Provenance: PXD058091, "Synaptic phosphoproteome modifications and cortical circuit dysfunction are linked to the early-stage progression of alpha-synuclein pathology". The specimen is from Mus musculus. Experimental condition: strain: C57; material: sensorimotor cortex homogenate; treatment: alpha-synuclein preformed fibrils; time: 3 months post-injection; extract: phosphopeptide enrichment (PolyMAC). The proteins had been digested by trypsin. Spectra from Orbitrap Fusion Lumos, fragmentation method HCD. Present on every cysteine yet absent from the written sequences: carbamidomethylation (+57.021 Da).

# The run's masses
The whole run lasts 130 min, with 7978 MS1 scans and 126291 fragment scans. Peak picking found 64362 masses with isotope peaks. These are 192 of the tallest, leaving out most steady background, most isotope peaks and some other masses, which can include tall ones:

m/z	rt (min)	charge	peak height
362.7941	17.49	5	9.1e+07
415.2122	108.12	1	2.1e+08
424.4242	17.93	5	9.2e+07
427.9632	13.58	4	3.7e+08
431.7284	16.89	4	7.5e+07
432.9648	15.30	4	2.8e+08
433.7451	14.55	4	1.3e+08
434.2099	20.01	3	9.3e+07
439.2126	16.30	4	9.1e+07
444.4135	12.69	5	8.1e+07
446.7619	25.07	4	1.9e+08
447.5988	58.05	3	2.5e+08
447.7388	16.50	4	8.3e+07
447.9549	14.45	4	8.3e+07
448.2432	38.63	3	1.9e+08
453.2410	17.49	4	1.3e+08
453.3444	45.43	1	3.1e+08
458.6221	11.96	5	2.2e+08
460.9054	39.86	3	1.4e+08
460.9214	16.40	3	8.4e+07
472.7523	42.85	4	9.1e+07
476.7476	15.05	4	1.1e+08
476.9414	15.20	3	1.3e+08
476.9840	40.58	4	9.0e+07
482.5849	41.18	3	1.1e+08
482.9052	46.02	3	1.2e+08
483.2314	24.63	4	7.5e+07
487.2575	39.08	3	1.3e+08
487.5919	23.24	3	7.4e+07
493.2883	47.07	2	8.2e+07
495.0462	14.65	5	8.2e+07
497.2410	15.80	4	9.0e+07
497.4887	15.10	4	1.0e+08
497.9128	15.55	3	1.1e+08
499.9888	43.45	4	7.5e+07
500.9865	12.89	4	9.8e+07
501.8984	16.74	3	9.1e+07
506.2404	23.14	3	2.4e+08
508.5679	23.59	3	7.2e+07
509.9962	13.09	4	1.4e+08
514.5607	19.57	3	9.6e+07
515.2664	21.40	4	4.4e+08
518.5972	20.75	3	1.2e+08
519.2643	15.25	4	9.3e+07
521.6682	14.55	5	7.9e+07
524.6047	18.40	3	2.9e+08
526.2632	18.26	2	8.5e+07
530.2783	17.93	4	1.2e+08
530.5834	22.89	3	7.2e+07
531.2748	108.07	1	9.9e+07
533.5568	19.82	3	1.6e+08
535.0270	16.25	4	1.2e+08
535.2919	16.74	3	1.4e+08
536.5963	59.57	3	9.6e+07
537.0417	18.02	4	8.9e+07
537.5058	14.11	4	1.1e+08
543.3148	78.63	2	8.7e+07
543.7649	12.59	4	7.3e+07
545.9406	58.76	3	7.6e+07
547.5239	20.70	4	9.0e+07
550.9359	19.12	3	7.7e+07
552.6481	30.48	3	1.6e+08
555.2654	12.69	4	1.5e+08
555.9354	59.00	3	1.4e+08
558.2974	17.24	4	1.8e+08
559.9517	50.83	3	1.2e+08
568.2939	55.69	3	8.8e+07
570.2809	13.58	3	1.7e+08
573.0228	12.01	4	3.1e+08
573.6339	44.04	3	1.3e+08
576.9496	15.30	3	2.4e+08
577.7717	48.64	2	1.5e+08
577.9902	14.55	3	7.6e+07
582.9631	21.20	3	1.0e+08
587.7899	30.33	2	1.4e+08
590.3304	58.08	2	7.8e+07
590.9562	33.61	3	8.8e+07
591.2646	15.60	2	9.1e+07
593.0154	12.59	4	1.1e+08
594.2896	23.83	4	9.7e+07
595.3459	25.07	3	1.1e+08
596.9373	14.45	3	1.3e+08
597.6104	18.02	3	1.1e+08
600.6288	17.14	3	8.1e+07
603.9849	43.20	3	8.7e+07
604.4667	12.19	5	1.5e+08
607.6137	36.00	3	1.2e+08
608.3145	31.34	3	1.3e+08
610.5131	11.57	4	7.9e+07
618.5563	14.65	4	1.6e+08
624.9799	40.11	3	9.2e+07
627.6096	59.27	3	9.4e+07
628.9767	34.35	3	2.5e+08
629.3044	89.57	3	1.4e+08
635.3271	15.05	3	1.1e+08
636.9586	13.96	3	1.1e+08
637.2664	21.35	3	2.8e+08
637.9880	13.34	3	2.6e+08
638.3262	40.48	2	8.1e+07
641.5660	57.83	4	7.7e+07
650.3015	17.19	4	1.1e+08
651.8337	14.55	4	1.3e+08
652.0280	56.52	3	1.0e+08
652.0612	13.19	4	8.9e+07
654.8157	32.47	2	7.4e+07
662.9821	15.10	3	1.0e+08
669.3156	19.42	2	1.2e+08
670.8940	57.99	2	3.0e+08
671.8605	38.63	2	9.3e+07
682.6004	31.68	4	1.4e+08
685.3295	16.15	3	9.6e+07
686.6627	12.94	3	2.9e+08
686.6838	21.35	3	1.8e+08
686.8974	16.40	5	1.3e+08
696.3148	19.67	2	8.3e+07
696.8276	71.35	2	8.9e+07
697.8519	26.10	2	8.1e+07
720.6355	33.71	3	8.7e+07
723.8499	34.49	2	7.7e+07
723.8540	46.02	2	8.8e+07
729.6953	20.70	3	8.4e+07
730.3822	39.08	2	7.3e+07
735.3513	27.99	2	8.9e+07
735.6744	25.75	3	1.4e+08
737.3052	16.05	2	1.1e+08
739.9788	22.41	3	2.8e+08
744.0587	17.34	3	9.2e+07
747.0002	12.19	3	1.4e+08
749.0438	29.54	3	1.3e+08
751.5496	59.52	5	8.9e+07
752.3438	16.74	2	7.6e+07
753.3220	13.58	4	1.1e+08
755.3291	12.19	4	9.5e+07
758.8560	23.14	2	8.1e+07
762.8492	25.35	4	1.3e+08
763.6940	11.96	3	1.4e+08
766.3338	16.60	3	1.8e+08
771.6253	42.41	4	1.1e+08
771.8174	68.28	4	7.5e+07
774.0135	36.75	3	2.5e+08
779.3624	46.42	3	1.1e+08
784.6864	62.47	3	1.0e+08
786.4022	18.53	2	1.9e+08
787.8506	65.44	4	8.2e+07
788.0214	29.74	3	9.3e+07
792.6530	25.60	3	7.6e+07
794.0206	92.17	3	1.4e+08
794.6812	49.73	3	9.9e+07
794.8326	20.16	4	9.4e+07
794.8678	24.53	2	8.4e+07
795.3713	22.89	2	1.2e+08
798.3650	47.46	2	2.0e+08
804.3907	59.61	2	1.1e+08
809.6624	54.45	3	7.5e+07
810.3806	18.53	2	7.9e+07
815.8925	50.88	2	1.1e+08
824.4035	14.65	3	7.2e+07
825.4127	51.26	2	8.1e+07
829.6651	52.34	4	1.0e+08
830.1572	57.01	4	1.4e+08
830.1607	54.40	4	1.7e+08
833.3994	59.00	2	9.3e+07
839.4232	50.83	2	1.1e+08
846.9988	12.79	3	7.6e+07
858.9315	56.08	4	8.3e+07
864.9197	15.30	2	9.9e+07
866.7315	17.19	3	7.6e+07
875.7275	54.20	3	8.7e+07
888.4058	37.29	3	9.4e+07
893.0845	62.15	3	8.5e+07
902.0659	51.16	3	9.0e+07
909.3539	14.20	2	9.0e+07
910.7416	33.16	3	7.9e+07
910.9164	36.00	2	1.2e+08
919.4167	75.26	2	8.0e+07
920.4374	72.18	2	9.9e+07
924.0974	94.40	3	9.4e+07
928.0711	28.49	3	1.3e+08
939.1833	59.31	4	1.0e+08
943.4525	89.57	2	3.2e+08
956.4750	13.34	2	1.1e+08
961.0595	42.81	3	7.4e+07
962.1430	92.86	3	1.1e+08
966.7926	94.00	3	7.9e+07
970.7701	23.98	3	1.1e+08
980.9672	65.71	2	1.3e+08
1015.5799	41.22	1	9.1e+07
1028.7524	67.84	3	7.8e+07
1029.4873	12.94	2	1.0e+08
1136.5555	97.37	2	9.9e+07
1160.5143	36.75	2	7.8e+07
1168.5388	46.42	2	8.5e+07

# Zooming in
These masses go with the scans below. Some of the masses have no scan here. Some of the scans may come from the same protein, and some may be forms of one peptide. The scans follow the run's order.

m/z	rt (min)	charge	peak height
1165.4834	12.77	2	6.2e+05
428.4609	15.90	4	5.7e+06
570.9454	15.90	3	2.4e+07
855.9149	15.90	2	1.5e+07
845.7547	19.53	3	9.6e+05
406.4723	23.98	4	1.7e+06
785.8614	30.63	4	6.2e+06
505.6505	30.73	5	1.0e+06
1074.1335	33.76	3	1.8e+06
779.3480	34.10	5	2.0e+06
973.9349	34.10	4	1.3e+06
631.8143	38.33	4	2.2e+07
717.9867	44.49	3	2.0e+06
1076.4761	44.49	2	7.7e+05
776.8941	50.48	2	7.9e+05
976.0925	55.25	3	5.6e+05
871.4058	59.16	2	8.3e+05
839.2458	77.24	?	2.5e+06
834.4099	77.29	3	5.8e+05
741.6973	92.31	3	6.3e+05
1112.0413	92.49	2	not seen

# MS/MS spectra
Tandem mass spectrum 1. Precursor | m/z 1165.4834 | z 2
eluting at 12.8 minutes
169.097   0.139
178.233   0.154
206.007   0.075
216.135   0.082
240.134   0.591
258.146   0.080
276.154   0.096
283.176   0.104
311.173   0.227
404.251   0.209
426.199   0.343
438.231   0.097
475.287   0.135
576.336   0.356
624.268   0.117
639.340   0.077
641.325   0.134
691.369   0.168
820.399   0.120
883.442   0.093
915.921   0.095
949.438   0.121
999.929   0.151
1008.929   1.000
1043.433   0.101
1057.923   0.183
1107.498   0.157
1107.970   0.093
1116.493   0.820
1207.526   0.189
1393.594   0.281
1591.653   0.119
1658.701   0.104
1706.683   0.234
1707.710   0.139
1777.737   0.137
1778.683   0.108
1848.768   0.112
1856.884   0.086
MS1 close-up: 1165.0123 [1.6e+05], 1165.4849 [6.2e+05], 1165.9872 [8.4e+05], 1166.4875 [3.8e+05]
Putative peptide: SKPAAADS[Phospho]EGEEEEEDTAKEK
Certainty: 99%
Other candidates: n/a
Fragment assignments:
internal PA: 169.097
b2: 216.135
internal PAA: 240.134
y2-H2O: 258.146
y2: 276.154
internal PAAA: 311.173
y3: 404.251
internal PAAAD: 426.199
b5-NH3: 438.231
y4: 475.287
y5: 576.336
b7: 641.325
y6: 691.369
y7: 820.399
y8: 949.438
y19-H3PO4 2+: 1008.929
b20-H3PO4 2+: 1043.433
y19 2+: 1057.923
p-H3PO4 2+: 1116.493
y10: 1207.526
y12: 1393.594
y14-H3PO4: 1591.653
y15-H3PO4: 1706.683
y16-H3PO4: 1777.737
y17-H3PO4: 1848.768

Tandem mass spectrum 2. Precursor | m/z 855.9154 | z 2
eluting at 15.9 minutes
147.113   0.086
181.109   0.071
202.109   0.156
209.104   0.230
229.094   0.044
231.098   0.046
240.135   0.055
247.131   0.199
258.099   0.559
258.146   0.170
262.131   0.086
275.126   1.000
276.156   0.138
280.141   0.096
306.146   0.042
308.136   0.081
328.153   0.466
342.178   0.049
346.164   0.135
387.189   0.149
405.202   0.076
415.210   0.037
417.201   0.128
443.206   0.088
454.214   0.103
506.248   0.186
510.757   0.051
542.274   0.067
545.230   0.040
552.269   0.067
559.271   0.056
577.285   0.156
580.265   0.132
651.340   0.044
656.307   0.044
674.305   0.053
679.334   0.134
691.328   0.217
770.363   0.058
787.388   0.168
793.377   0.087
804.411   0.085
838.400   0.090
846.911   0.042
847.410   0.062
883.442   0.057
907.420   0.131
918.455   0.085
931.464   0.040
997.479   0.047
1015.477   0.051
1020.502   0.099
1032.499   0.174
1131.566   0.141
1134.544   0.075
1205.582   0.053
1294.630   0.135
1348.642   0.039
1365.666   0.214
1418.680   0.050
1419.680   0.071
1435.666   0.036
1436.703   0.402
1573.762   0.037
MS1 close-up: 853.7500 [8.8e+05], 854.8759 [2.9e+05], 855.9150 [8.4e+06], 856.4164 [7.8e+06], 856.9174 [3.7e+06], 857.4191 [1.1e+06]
Putative peptide: HHAAYVNNLNATEEK
Certainty: 99%
Other candidates: n/a
Fragment assignments:
y1: 147.113
internal HA-CO: 181.109
internal HA: 209.104
internal NN: 229.094
internal TE: 231.098
a2: 247.131
y2-H2O: 258.146
b2: 275.126
y2: 276.156
internal HAA: 280.141
internal AAY: 306.146
b3-H2O: 328.153
internal NNL: 342.178
b3: 346.164
y3-H2O: 387.189
y3: 405.202
b4: 417.201
internal HAAY: 443.206
b8 2+: 454.214
y4: 506.248
b9 2+: 510.757
a5: 552.269
y5-H2O: 559.271
y5: 577.285
b5: 580.265
a6: 651.340
y6-NH3: 674.305
b6: 679.334
y6: 691.328
y14 2+: 787.388
b7: 793.377
y7: 804.411
p-H2O 2+: 846.911
p-NH3 2+: 847.410
b8: 907.420
y8: 918.455
y9-NH3: 1015.477
b9: 1020.502
y9: 1032.499
y10: 1131.566
b10: 1134.544
b11: 1205.582
y11: 1294.630
y12-NH3: 1348.642
y12: 1365.666
y13-NH3: 1419.680
b13: 1435.666
y13: 1436.703
y14: 1573.762

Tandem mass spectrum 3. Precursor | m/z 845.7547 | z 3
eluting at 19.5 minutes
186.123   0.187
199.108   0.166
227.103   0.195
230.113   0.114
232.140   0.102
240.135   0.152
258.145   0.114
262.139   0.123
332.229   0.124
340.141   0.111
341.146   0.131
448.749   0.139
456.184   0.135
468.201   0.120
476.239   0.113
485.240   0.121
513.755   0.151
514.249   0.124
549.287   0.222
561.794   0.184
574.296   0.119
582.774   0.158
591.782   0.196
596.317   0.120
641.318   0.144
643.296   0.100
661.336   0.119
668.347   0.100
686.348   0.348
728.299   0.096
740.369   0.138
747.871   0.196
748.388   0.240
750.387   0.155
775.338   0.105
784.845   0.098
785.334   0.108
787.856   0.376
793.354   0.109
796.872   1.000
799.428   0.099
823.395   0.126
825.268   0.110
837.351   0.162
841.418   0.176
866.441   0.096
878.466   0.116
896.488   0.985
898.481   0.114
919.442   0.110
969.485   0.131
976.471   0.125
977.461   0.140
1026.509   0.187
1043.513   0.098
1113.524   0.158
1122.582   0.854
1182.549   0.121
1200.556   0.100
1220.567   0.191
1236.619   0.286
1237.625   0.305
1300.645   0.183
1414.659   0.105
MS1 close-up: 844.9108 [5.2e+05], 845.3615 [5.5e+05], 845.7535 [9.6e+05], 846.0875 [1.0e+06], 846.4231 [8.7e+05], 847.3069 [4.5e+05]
Putative peptide: KTHSAASGTQGSSVNPEPLHSSLDK
Certainty: 99%
Other candidates: n/a
Fragment assignments:
internal PE-CO: 199.108
internal PE: 227.103
internal TQ: 230.113
y2: 262.139
internal NPE: 341.146
y8 2+: 448.749
b10-H2O 2+: 476.239
b10 2+: 485.240
b11 2+: 513.755
y5: 549.287
y10 2+: 561.794
internal PEPLH: 574.296
b13-H2O 2+: 591.782
b6: 596.317
b14-H2O 2+: 641.318
y12 2+: 668.347
y6: 686.348
b8: 740.369
y7: 799.428
b9-H2O: 823.395
b9: 841.418
y8-H2O: 878.466
y8: 896.488
b10: 969.485
b11: 1026.509
b12: 1113.524
y10: 1122.582
b13-H2O: 1182.549
b13: 1200.556
y11: 1236.619
y11 isotope: 1237.625

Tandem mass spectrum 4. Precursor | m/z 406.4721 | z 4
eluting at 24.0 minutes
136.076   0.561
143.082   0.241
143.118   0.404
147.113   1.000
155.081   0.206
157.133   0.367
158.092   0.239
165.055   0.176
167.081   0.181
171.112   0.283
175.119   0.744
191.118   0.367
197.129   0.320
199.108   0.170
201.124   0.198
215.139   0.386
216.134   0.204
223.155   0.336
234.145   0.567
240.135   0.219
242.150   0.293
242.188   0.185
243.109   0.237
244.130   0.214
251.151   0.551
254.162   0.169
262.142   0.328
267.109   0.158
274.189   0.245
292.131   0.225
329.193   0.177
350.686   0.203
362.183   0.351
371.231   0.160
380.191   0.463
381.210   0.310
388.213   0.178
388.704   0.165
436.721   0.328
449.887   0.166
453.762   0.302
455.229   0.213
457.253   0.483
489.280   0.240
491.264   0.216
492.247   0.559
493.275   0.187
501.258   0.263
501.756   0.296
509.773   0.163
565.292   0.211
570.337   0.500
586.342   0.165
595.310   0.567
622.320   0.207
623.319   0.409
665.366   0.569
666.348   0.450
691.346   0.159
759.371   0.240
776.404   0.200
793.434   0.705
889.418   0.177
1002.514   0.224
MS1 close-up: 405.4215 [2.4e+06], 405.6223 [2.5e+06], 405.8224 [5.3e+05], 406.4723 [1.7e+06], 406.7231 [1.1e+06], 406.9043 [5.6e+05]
Putative peptide: LKELHLEHNQFSK
Certainty: 99%
Other candidates: n/a
Fragment assignments:
y1: 147.113
y2-H2O: 216.134
y2: 234.145
b2: 242.188
b3: 371.231
y3: 381.210
y4-H2O: 491.264
y4-NH3: 492.247
y8 2+: 501.756
y5: 623.319
y11 2+: 691.346
y7: 889.418
y8: 1002.514

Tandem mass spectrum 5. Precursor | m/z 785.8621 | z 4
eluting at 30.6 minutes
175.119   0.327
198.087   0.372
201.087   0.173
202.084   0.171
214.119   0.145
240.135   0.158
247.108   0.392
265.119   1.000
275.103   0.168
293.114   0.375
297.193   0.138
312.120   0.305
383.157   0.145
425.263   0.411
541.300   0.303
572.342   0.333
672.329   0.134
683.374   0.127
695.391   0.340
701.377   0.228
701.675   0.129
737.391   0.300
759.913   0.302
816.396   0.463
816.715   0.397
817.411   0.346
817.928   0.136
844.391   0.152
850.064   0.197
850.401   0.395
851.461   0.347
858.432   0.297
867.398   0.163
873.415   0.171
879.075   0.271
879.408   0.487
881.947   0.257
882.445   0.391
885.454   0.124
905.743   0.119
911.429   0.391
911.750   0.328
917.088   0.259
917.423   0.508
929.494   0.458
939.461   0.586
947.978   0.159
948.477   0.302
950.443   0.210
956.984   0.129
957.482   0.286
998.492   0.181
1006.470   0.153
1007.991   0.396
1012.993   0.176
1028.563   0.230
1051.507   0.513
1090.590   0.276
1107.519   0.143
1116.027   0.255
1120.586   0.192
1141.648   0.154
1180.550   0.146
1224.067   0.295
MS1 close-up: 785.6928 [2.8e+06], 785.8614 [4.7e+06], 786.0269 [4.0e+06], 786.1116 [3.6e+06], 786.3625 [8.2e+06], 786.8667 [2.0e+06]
Putative peptide: EYVNSTSEESHDEDEIRPVQQQDLHR
Certainty: 99%
Other candidates: n/a
Fragment assignments:
y1: 175.119
a2: 265.119
b2-H2O: 275.103
b2: 293.114
y3: 425.263
y16 3+: 672.329
y11 2+: 695.391
y12 2+: 759.913
y21 3+: 850.064
y21 3+ isotope: 850.401
y22 3+: 879.075
y22 3+ isotope: 879.408
y14 2+: 881.947
y14 2+ isotope: 882.445
y23 3+: 917.088
y23 3+ isotope: 917.423
y15 2+: 939.461
y16 2+: 1007.991
y17 2+: 1051.507
y18-NH3 2+: 1107.519
y18 2+: 1116.027
y9: 1120.586
y19 2+: 1180.550
y20 2+: 1224.067

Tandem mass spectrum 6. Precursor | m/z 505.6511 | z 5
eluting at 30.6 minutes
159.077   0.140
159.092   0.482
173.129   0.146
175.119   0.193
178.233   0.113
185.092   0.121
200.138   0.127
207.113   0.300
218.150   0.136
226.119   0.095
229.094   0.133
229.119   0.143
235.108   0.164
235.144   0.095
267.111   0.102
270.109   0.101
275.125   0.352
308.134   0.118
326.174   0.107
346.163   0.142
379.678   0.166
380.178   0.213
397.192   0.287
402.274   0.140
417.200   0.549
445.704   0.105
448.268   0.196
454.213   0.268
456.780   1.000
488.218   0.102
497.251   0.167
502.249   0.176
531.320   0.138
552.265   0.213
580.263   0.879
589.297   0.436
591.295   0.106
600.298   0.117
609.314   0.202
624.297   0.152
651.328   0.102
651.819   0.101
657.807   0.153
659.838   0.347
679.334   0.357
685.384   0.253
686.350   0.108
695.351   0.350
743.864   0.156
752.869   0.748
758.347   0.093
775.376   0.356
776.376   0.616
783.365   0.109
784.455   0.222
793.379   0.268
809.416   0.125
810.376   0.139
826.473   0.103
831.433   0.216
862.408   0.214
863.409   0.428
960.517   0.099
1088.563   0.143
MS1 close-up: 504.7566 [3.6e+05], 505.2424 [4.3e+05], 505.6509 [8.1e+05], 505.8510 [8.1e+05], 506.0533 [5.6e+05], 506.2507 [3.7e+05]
Relative to scan 2, this peptide measures about 813.40 Da heavier. The peaks in common include scan 2's b2, b3, b4, b5, b6, b7 and b8 2+.
Putative peptide: HHAAYVNNLN[Deamidated]ATEEKYHEALAK
Certainty: 99%
Other candidates: n/a
Fragment assignments:
y2-H2O: 200.138
internal AY-CO: 207.113
y2: 218.150
internal NN: 229.094
internal LN[Deamidated]: 229.119
internal AY: 235.108
internal HE: 267.111
b2: 275.125
y6-NH3 2+: 326.174
b3: 346.163
b7 2+: 397.192
y4: 402.274
b4: 417.200
b8-NH3 2+: 445.704
b8 2+: 454.213
y13 3+: 502.249
y5: 531.320
a5: 552.265
b5: 580.263
y10 2+: 609.314
y11-NH3 2+: 651.328
y11 2+: 659.838
b6: 679.334
y12-H2O 2+: 686.350
y12 2+: 695.351
y13-H2O 2+: 743.864
y13 2+: 752.869
b7-H2O: 775.376
b14 2+: 783.365
b7: 793.379
y14 2+: 809.416
y7: 831.433
y9: 1088.563

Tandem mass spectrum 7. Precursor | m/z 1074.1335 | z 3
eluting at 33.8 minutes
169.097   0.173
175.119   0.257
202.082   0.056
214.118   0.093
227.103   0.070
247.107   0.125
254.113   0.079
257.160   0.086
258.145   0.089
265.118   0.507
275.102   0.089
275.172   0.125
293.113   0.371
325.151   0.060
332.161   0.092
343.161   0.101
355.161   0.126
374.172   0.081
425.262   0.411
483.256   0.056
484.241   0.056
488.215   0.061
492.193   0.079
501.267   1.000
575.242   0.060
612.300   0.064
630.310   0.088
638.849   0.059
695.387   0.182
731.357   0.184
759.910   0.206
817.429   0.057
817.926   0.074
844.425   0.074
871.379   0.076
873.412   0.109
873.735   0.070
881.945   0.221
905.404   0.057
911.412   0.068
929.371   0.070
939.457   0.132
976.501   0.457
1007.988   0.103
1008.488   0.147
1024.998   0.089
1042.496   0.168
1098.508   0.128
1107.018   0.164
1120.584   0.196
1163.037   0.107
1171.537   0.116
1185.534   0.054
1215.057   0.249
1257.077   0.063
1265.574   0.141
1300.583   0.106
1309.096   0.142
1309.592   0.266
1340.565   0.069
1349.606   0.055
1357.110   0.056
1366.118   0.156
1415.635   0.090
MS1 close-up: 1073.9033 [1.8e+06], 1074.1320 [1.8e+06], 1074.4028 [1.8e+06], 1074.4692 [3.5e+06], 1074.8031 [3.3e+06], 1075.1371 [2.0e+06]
Compared with scan 5, this peptide measures about 79.96 Da heavier. The peaks in common include that scan's y1, y3, y9, y11 2+, y12 2+, y14 2+, y15 2+ and y16 2+.
Putative peptide: EYVNSTSEES[Phospho]HDEDEIRPVQQQDLHR
Certainty: 99%
Other candidates: n/a
Fragment assignments:
y1: 175.119
internal NS: 202.082
internal VN: 214.118
a2: 265.118
b2-H2O: 275.102
b2: 293.113
b3-H2O: 374.172
y3: 425.262
b4-H2O: 488.215
b5-H2O: 575.242
y10 2+: 638.849
y11 2+: 695.387
y12 2+: 759.910
y13 2+: 817.429
y13 2+ isotope: 817.926
y14 2+: 881.945
y15 2+: 939.457
y16 2+: 1007.988
y16 2+ isotope: 1008.488
y17-H3PO4 2+: 1042.496
y18-H3PO4 2+: 1107.018
y9: 1120.584
y19-H3PO4 2+: 1171.537
y20-H3PO4 2+: 1215.057
y21-H3PO4 2+: 1265.574
y22-H3PO4 2+: 1309.096
y22-H3PO4 2+ isotope: 1309.592
y23-H3PO4 2+: 1366.118

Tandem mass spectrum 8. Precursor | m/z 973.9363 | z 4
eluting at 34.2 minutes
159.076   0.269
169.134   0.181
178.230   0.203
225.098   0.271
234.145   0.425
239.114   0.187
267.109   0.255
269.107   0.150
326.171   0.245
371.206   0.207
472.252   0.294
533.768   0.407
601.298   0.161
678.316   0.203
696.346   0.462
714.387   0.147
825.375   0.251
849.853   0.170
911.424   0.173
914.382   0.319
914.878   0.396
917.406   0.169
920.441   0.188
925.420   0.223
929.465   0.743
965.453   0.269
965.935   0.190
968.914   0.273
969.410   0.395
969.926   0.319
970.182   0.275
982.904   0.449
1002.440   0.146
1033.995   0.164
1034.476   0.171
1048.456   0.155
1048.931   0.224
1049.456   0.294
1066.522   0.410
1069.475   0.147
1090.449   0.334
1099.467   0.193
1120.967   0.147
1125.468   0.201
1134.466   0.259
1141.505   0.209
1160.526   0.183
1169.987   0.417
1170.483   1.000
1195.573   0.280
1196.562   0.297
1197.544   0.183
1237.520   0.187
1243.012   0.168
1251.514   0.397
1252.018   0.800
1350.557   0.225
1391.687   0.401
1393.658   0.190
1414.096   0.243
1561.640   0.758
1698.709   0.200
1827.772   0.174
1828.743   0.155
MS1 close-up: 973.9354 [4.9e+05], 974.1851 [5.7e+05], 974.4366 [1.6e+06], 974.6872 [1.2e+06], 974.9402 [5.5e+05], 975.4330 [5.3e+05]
Putative peptide: SAEETGDARPETAMDHEHMTAAYPVEHSQLETHSK
Certainty: 99%
Other candidates: n/a
Fragment assignments:
b2: 159.076
internal HS: 225.098
y2: 234.145
internal TH: 239.114
internal HE: 267.109
internal HM: 269.107
internal PVE: 326.171
y3: 371.206
y4: 472.252
y9 2+: 533.768
y5: 601.298
internal PVEHSQ: 678.316
y12 2+: 696.346
y6: 714.387
b16 2+: 849.853
b17 2+: 914.382
b17 2+ isotope: 914.878
b9: 917.406
y8: 929.465
b18 2+: 982.904
y9: 1066.522
b20-NH3 2+: 1090.449
b11-H2O: 1125.468
b21 2+: 1134.466
b22 2+: 1169.987
b22 2+ isotope: 1170.483
y10: 1195.573
b23-NH3 2+: 1243.012
b23 2+: 1251.514
b23 2+ isotope: 1252.018
y12: 1391.687
b26 2+: 1414.096
b15: 1561.640
b16: 1698.709
b17: 1827.772

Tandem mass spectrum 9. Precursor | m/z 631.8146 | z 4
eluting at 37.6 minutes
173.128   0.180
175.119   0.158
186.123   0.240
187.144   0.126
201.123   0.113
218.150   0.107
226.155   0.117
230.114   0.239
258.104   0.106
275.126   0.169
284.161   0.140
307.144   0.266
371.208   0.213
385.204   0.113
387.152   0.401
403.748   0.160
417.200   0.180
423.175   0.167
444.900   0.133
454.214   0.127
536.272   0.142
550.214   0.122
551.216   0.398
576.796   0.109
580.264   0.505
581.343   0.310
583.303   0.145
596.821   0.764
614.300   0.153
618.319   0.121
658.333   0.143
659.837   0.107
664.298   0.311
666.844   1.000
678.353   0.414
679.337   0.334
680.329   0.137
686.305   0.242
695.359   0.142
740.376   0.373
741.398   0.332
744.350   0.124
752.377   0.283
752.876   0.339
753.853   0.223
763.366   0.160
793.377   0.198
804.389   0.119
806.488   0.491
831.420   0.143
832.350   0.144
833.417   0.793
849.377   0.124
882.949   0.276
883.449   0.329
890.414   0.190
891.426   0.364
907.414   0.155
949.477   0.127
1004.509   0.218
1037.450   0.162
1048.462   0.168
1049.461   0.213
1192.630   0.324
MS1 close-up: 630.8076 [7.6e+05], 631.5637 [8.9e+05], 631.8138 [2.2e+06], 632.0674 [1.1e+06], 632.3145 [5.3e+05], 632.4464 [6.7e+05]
Putative peptide: HHAAYVNNLNATEEKYHEALAK as its M+1 isotope
Certainty: 80%
Other candidates: HHAAYVNNLN[Deamidated]ATEEKYHEALAK (10%)
The 1 Da shift has two readings: isotope or deamidation.
Fragment assignments, assuming the first:
y2-NH3: 201.123
y2: 218.150
b2: 275.126
b4: 417.200
b8 2+: 454.214
b5: 580.264
y11 2+: 659.837
b6: 679.337
y12 2+: 695.359
y13 2+: 752.377
y13 2+ isotope: 752.876
b7: 793.377
b8: 907.414

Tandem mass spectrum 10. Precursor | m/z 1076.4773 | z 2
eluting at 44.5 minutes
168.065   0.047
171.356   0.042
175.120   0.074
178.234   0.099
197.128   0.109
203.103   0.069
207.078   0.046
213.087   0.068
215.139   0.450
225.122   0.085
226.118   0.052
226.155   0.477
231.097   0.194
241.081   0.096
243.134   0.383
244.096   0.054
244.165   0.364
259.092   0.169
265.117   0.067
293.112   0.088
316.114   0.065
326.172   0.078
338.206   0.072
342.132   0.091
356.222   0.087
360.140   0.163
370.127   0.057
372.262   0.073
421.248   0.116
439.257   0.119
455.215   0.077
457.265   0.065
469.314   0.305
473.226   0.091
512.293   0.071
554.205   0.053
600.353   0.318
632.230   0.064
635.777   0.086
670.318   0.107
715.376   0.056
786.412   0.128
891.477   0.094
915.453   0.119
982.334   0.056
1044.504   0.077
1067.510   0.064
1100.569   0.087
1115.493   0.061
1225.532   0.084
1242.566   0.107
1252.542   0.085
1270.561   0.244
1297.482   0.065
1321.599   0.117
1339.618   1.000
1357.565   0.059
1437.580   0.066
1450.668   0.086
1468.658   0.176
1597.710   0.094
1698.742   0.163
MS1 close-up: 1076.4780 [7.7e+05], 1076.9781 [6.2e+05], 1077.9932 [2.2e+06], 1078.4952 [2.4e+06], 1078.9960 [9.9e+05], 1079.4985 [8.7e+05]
Putative peptide: EIITEEPS[Phospho]EEEADMPKPK
Certainty: 99%
Other candidates: n/a
Fragment assignments:
internal TE-CO: 203.103
internal TE-H2O: 213.087
a2: 215.139
b2-H2O: 225.122
y2-H2O: 226.155
internal TE: 231.097
internal EE-H2O: 241.081
b2: 243.134
y2: 244.165
internal EE: 259.092
internal EAD: 316.114
b3-H2O: 338.206
internal TEE-H2O: 342.132
b3: 356.222
internal TEE: 360.140
y3: 372.262
b4-H2O: 439.257
b4: 457.265
y4: 469.314
internal ITEE: 473.226
y5: 600.353
y12-H3PO4 2+: 670.318
y6: 715.376
y7: 786.412
y8: 915.453
y9: 1044.504
y11-H3PO4: 1242.566
y12-H3PO4: 1339.618
b12: 1437.580
y13-H3PO4: 1468.658
y14-H3PO4: 1597.710
y15-H3PO4: 1698.742

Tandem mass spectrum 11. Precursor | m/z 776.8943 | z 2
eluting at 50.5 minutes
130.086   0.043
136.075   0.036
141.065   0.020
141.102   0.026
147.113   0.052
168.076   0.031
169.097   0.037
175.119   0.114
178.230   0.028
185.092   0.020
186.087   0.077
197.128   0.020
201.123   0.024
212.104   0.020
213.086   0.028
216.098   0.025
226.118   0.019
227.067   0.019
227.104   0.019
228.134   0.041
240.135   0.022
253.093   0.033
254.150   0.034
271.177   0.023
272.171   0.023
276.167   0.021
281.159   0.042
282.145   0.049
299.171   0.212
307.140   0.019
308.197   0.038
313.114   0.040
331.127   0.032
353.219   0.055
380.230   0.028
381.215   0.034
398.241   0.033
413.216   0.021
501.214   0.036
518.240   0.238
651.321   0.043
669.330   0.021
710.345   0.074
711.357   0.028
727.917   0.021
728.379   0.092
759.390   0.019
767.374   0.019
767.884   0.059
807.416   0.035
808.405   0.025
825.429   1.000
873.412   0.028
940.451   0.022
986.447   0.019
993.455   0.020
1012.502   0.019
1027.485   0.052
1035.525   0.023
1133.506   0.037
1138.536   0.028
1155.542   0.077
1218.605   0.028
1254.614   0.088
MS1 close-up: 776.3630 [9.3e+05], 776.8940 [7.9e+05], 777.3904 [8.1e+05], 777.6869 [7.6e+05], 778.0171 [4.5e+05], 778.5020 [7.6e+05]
Putative peptide: QGIVQSDPPIPMDR
Certainty: 99%
Other candidates: n/a
Fragment assignments:
b2-H2O: 168.076
y1: 175.119
internal DP-CO: 185.092
b2: 186.087
internal DP: 213.086
internal QS: 216.098
internal VQ: 228.134
a3: 271.177
b3-H2O: 281.159
b3-NH3: 282.145
b3: 299.171
internal PPI: 308.197
internal QSD-H2O: 313.114
internal QSD: 331.127
b4-H2O: 380.230
b4-NH3: 381.215
b4: 398.241
y7 2+: 413.216
y4-NH3: 501.214
y4: 518.240
b7-H2O: 710.345
y6-NH3: 711.357
y6: 728.379
p-H2O 2+: 767.884
y7-H2O: 807.416
y7-NH3: 808.405
y7: 825.429
y8: 940.451
y9: 1027.485
y10: 1155.542
y11: 1254.614

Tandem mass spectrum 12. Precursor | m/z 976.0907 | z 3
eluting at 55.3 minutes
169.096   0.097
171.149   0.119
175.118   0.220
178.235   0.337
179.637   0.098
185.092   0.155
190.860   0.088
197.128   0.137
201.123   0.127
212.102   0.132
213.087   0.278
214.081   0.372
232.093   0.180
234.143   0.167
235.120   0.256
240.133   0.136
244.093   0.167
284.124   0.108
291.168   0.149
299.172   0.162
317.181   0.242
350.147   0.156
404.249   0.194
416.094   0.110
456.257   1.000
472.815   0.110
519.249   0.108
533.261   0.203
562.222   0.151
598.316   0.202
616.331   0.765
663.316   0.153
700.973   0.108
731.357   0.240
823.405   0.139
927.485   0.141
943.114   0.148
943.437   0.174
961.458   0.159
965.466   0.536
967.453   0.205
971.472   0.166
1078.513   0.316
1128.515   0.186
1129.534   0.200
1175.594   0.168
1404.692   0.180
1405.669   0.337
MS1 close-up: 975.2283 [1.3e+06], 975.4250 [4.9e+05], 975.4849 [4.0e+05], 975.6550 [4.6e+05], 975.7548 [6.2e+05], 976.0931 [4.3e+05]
Putative peptide: SSGLQT[Phospho]PECLSREGS[Phospho]PIPHDPDLGSK as its M+2 isotope
Certainty: 55%
Other candidates: SSGLQT[Phospho]PECLS[Phospho]REGSPIPHDPDLGSK as its M+2 isotope (10%); SSGLQTPECLS[Phospho]REGS[Phospho]PIPHDPDLGSK as its M+2 isotope (10%)
Localization is not certain.
Fragment assignments, assuming the first:
b3-H2O: 214.081
b3: 232.093
y2: 234.143
y3: 291.168
internal GLQ: 299.172
internal PHD: 350.147
y4: 404.249
internal PHDPD: 562.222
y6-H2O: 598.316
y6: 616.331
y7: 731.357
y9: 965.466
y11: 1175.594

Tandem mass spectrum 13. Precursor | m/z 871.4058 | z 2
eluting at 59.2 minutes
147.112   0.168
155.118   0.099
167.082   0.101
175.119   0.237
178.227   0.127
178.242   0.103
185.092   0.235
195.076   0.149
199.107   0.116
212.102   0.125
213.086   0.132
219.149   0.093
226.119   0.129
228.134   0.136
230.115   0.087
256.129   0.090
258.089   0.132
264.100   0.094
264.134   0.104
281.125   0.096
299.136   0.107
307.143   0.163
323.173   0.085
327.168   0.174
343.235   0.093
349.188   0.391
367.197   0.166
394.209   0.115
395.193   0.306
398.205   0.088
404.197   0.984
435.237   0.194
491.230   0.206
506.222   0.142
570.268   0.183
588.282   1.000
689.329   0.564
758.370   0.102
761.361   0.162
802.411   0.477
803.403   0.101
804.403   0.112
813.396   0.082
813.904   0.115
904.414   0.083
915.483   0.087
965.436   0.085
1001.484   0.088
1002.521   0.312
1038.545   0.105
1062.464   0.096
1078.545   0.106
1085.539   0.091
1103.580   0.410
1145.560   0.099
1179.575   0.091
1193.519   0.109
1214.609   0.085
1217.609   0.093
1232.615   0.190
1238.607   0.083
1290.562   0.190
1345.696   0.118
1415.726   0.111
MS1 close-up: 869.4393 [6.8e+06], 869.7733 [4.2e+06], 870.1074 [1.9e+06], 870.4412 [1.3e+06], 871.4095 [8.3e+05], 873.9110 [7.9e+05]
Putative peptide: QTS[Phospho]LETSILTPSPCK
Certainty: 98%
Other candidates: n/a
Fragment assignments:
y1: 147.112
internal PS-H2O: 167.082
internal PS: 185.092
internal TP: 199.107
b2-H2O: 212.102
b2-NH3: 213.086
b2: 230.115
internal PC: 258.089
b3-H3PO4: 299.136
y2: 307.143
y3: 404.197
y4: 491.230
y5-H2O: 570.268
y5: 588.282
y6: 689.329
y7: 802.411
y8: 915.483
y9: 1002.521
y10: 1103.580
y11-H2O: 1214.609
y11: 1232.615
y12: 1345.696

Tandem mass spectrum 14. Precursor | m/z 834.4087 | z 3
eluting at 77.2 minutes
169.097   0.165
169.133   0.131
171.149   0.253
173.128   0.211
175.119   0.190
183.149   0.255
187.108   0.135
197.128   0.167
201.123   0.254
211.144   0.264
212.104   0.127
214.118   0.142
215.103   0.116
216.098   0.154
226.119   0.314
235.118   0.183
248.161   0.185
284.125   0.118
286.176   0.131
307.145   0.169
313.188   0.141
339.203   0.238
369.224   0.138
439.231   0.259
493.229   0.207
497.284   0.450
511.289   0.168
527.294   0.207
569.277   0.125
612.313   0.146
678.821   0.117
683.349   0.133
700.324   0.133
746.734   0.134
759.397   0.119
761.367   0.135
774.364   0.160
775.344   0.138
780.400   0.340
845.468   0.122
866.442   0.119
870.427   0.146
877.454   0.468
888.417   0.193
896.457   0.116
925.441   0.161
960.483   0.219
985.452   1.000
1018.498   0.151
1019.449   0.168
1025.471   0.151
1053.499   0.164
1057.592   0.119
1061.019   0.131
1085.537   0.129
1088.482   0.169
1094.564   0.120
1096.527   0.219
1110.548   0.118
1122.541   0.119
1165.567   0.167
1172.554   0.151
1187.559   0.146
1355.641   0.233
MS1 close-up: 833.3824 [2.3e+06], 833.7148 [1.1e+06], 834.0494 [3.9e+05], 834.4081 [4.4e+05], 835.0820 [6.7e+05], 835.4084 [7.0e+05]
Putative peptide: SLVSPIPS[Phospho]PTGTISVPNSCPASPR
Certainty: 30%
Other candidates: SLVSPIPSPTGTIS[Phospho]VPNSCPASPR (25%); SLVS[Phospho]PIPSPTGTISVPNSCPASPR (15%); SLVSPIPSPTGT[Phospho]ISVPNSCPASPR (10%)
Localization is not certain.
Fragment assignments, assuming the first:
a2: 173.128
y1: 175.119
b2: 201.123
y9 2+: 493.229
y5: 527.294
y19-H3PO4 2+: 960.483
y9: 985.452

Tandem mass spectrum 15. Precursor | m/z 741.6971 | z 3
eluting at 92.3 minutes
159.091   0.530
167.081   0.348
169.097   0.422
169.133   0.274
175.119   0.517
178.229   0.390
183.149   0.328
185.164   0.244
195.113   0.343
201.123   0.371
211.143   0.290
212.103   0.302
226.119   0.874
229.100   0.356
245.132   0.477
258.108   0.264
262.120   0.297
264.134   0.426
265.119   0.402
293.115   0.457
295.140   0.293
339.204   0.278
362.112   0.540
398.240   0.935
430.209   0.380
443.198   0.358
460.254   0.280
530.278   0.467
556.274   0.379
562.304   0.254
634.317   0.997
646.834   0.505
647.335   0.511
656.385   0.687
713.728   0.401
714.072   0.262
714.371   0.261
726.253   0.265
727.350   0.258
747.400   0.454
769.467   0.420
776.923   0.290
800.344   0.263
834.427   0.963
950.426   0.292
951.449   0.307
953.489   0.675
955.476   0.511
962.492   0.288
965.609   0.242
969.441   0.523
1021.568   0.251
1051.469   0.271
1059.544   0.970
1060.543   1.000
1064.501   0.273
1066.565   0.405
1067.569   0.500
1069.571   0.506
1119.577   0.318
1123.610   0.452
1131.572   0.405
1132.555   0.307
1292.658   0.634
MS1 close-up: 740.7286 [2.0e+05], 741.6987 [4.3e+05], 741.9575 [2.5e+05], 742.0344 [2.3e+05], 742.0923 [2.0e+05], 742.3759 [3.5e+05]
Putative peptide: LMLFS[Phospho]PPGQLPQSLSSPSTR
Certainty: 90%
Other candidates: n/a
Fragment assignments:
y1: 175.119
b2: 245.132
internal QLP: 339.204
internal S[Phospho]PP: 362.112
y4: 460.254
y10 2+: 530.278
y6: 634.317
y7: 747.400
y8: 834.427
b9-H3PO4: 953.489
y9: 962.492
b9: 1051.469
y10: 1059.544
y10 isotope: 1060.543
b10-H3PO4: 1066.565
b10-H3PO4 isotope: 1067.569

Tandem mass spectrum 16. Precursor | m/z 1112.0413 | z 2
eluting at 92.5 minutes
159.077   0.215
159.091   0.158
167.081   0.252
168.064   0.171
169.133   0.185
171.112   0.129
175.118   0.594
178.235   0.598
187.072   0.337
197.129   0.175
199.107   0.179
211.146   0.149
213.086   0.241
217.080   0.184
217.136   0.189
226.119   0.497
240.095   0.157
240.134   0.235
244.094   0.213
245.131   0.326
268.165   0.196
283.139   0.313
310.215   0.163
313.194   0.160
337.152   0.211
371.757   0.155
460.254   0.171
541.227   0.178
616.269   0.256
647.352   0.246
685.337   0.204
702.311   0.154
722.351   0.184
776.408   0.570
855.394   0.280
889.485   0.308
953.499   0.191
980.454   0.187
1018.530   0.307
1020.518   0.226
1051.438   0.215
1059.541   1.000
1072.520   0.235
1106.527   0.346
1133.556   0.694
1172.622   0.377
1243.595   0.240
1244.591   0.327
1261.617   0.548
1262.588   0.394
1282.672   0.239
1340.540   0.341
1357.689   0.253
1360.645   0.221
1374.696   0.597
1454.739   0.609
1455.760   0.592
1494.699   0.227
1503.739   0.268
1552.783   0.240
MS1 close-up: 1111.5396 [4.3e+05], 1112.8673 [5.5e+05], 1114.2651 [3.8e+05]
Same neutral mass as scan 15, in a different charge state and at about the same time. The peaks in common include that scan's b2, y1, y4 and y10.
Putative peptide: LMLFS[Phospho]PPGQLPQSLSSPSTR
Certainty: 90%
Other candidates: n/a
Fragment assignments:
y1: 175.118
a2: 217.136
b2: 245.131
internal PGQ: 283.139
y4: 460.254
y15 2+: 776.408
y10: 1059.541
y11: 1172.622
b11-H2O: 1243.595
b11-H2O isotope: 1244.591
y12-H2O: 1282.672

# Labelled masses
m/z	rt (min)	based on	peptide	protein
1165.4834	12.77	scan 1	SKPAAADS[Phospho]EGEEEEEDTAKEK	Abcf1
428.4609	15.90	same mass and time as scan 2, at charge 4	HHAAYVNNLNATEEK	Sod2
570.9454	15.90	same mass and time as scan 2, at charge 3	HHAAYVNNLNATEEK	Sod2
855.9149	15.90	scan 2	HHAAYVNNLNATEEK	Sod2
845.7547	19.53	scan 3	KTHSAASGTQGSSVNPEPLHSSLDK	Tsc1
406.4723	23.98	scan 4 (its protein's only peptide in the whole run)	LKELHLEHNQFSK	Lrrtm3 (or a close relative) (rests on one peptide)
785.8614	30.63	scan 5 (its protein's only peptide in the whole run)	EYVNSTSEESHDEDEIRPVQQQDLHR	Atad1 (rests on one peptide)
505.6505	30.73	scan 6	HHAAYVNNLN[Deamidated]ATEEKYHEALAK	Sod2
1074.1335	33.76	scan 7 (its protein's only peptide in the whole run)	EYVNSTSEES[Phospho]HDEDEIRPVQQQDLHR	Atad1 (rests on one peptide)
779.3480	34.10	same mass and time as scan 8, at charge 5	SAEETGDARPETAMDHEHMTAAYPVEHSQLETHSK	Prrc2c
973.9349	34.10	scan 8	SAEETGDARPETAMDHEHMTAAYPVEHSQLETHSK	Prrc2c
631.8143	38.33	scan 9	HHAAYVNNLNATEEKYHEALAK as its M+1 isotope (uncertain)	Sod2
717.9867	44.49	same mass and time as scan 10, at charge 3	EIITEEPS[Phospho]EEEADMPKPK	Ddx21
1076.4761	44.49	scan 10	EIITEEPS[Phospho]EEEADMPKPK	Ddx21
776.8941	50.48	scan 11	QGIVQSDPPIPMDR	Gga3
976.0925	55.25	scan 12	SSGLQT[Phospho]PECLSREGS[Phospho]PIPHDPDLGSK as its M+2 isotope (uncertain)	Foxk1, if the peptide is right
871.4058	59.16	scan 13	QTS[Phospho]LETSILTPSPCK	Tsc1
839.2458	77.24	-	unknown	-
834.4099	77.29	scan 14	SLVSPIPS[Phospho]PTGTISVPNSCPASPR (site uncertain)	Foxk1
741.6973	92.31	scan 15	LMLFS[Phospho]PPGQLPQSLSSPSTR	Tsc1
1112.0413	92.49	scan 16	LMLFS[Phospho]PPGQLPQSLSSPSTR	Tsc1

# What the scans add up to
- Scans 2, 6 and 9: 2 peptides of Superoxide dismutase [Mn], mitochondrial (Sod2, P09671). These scans cover residues 54-75 of its 222 residues.
- Scans 3, 13, 15 and 16: 3 peptides of Hamartin (Tsc1, Q9EP53). These scans cover residues 317-336, 515-539 and 570-584 of its 1161 residues.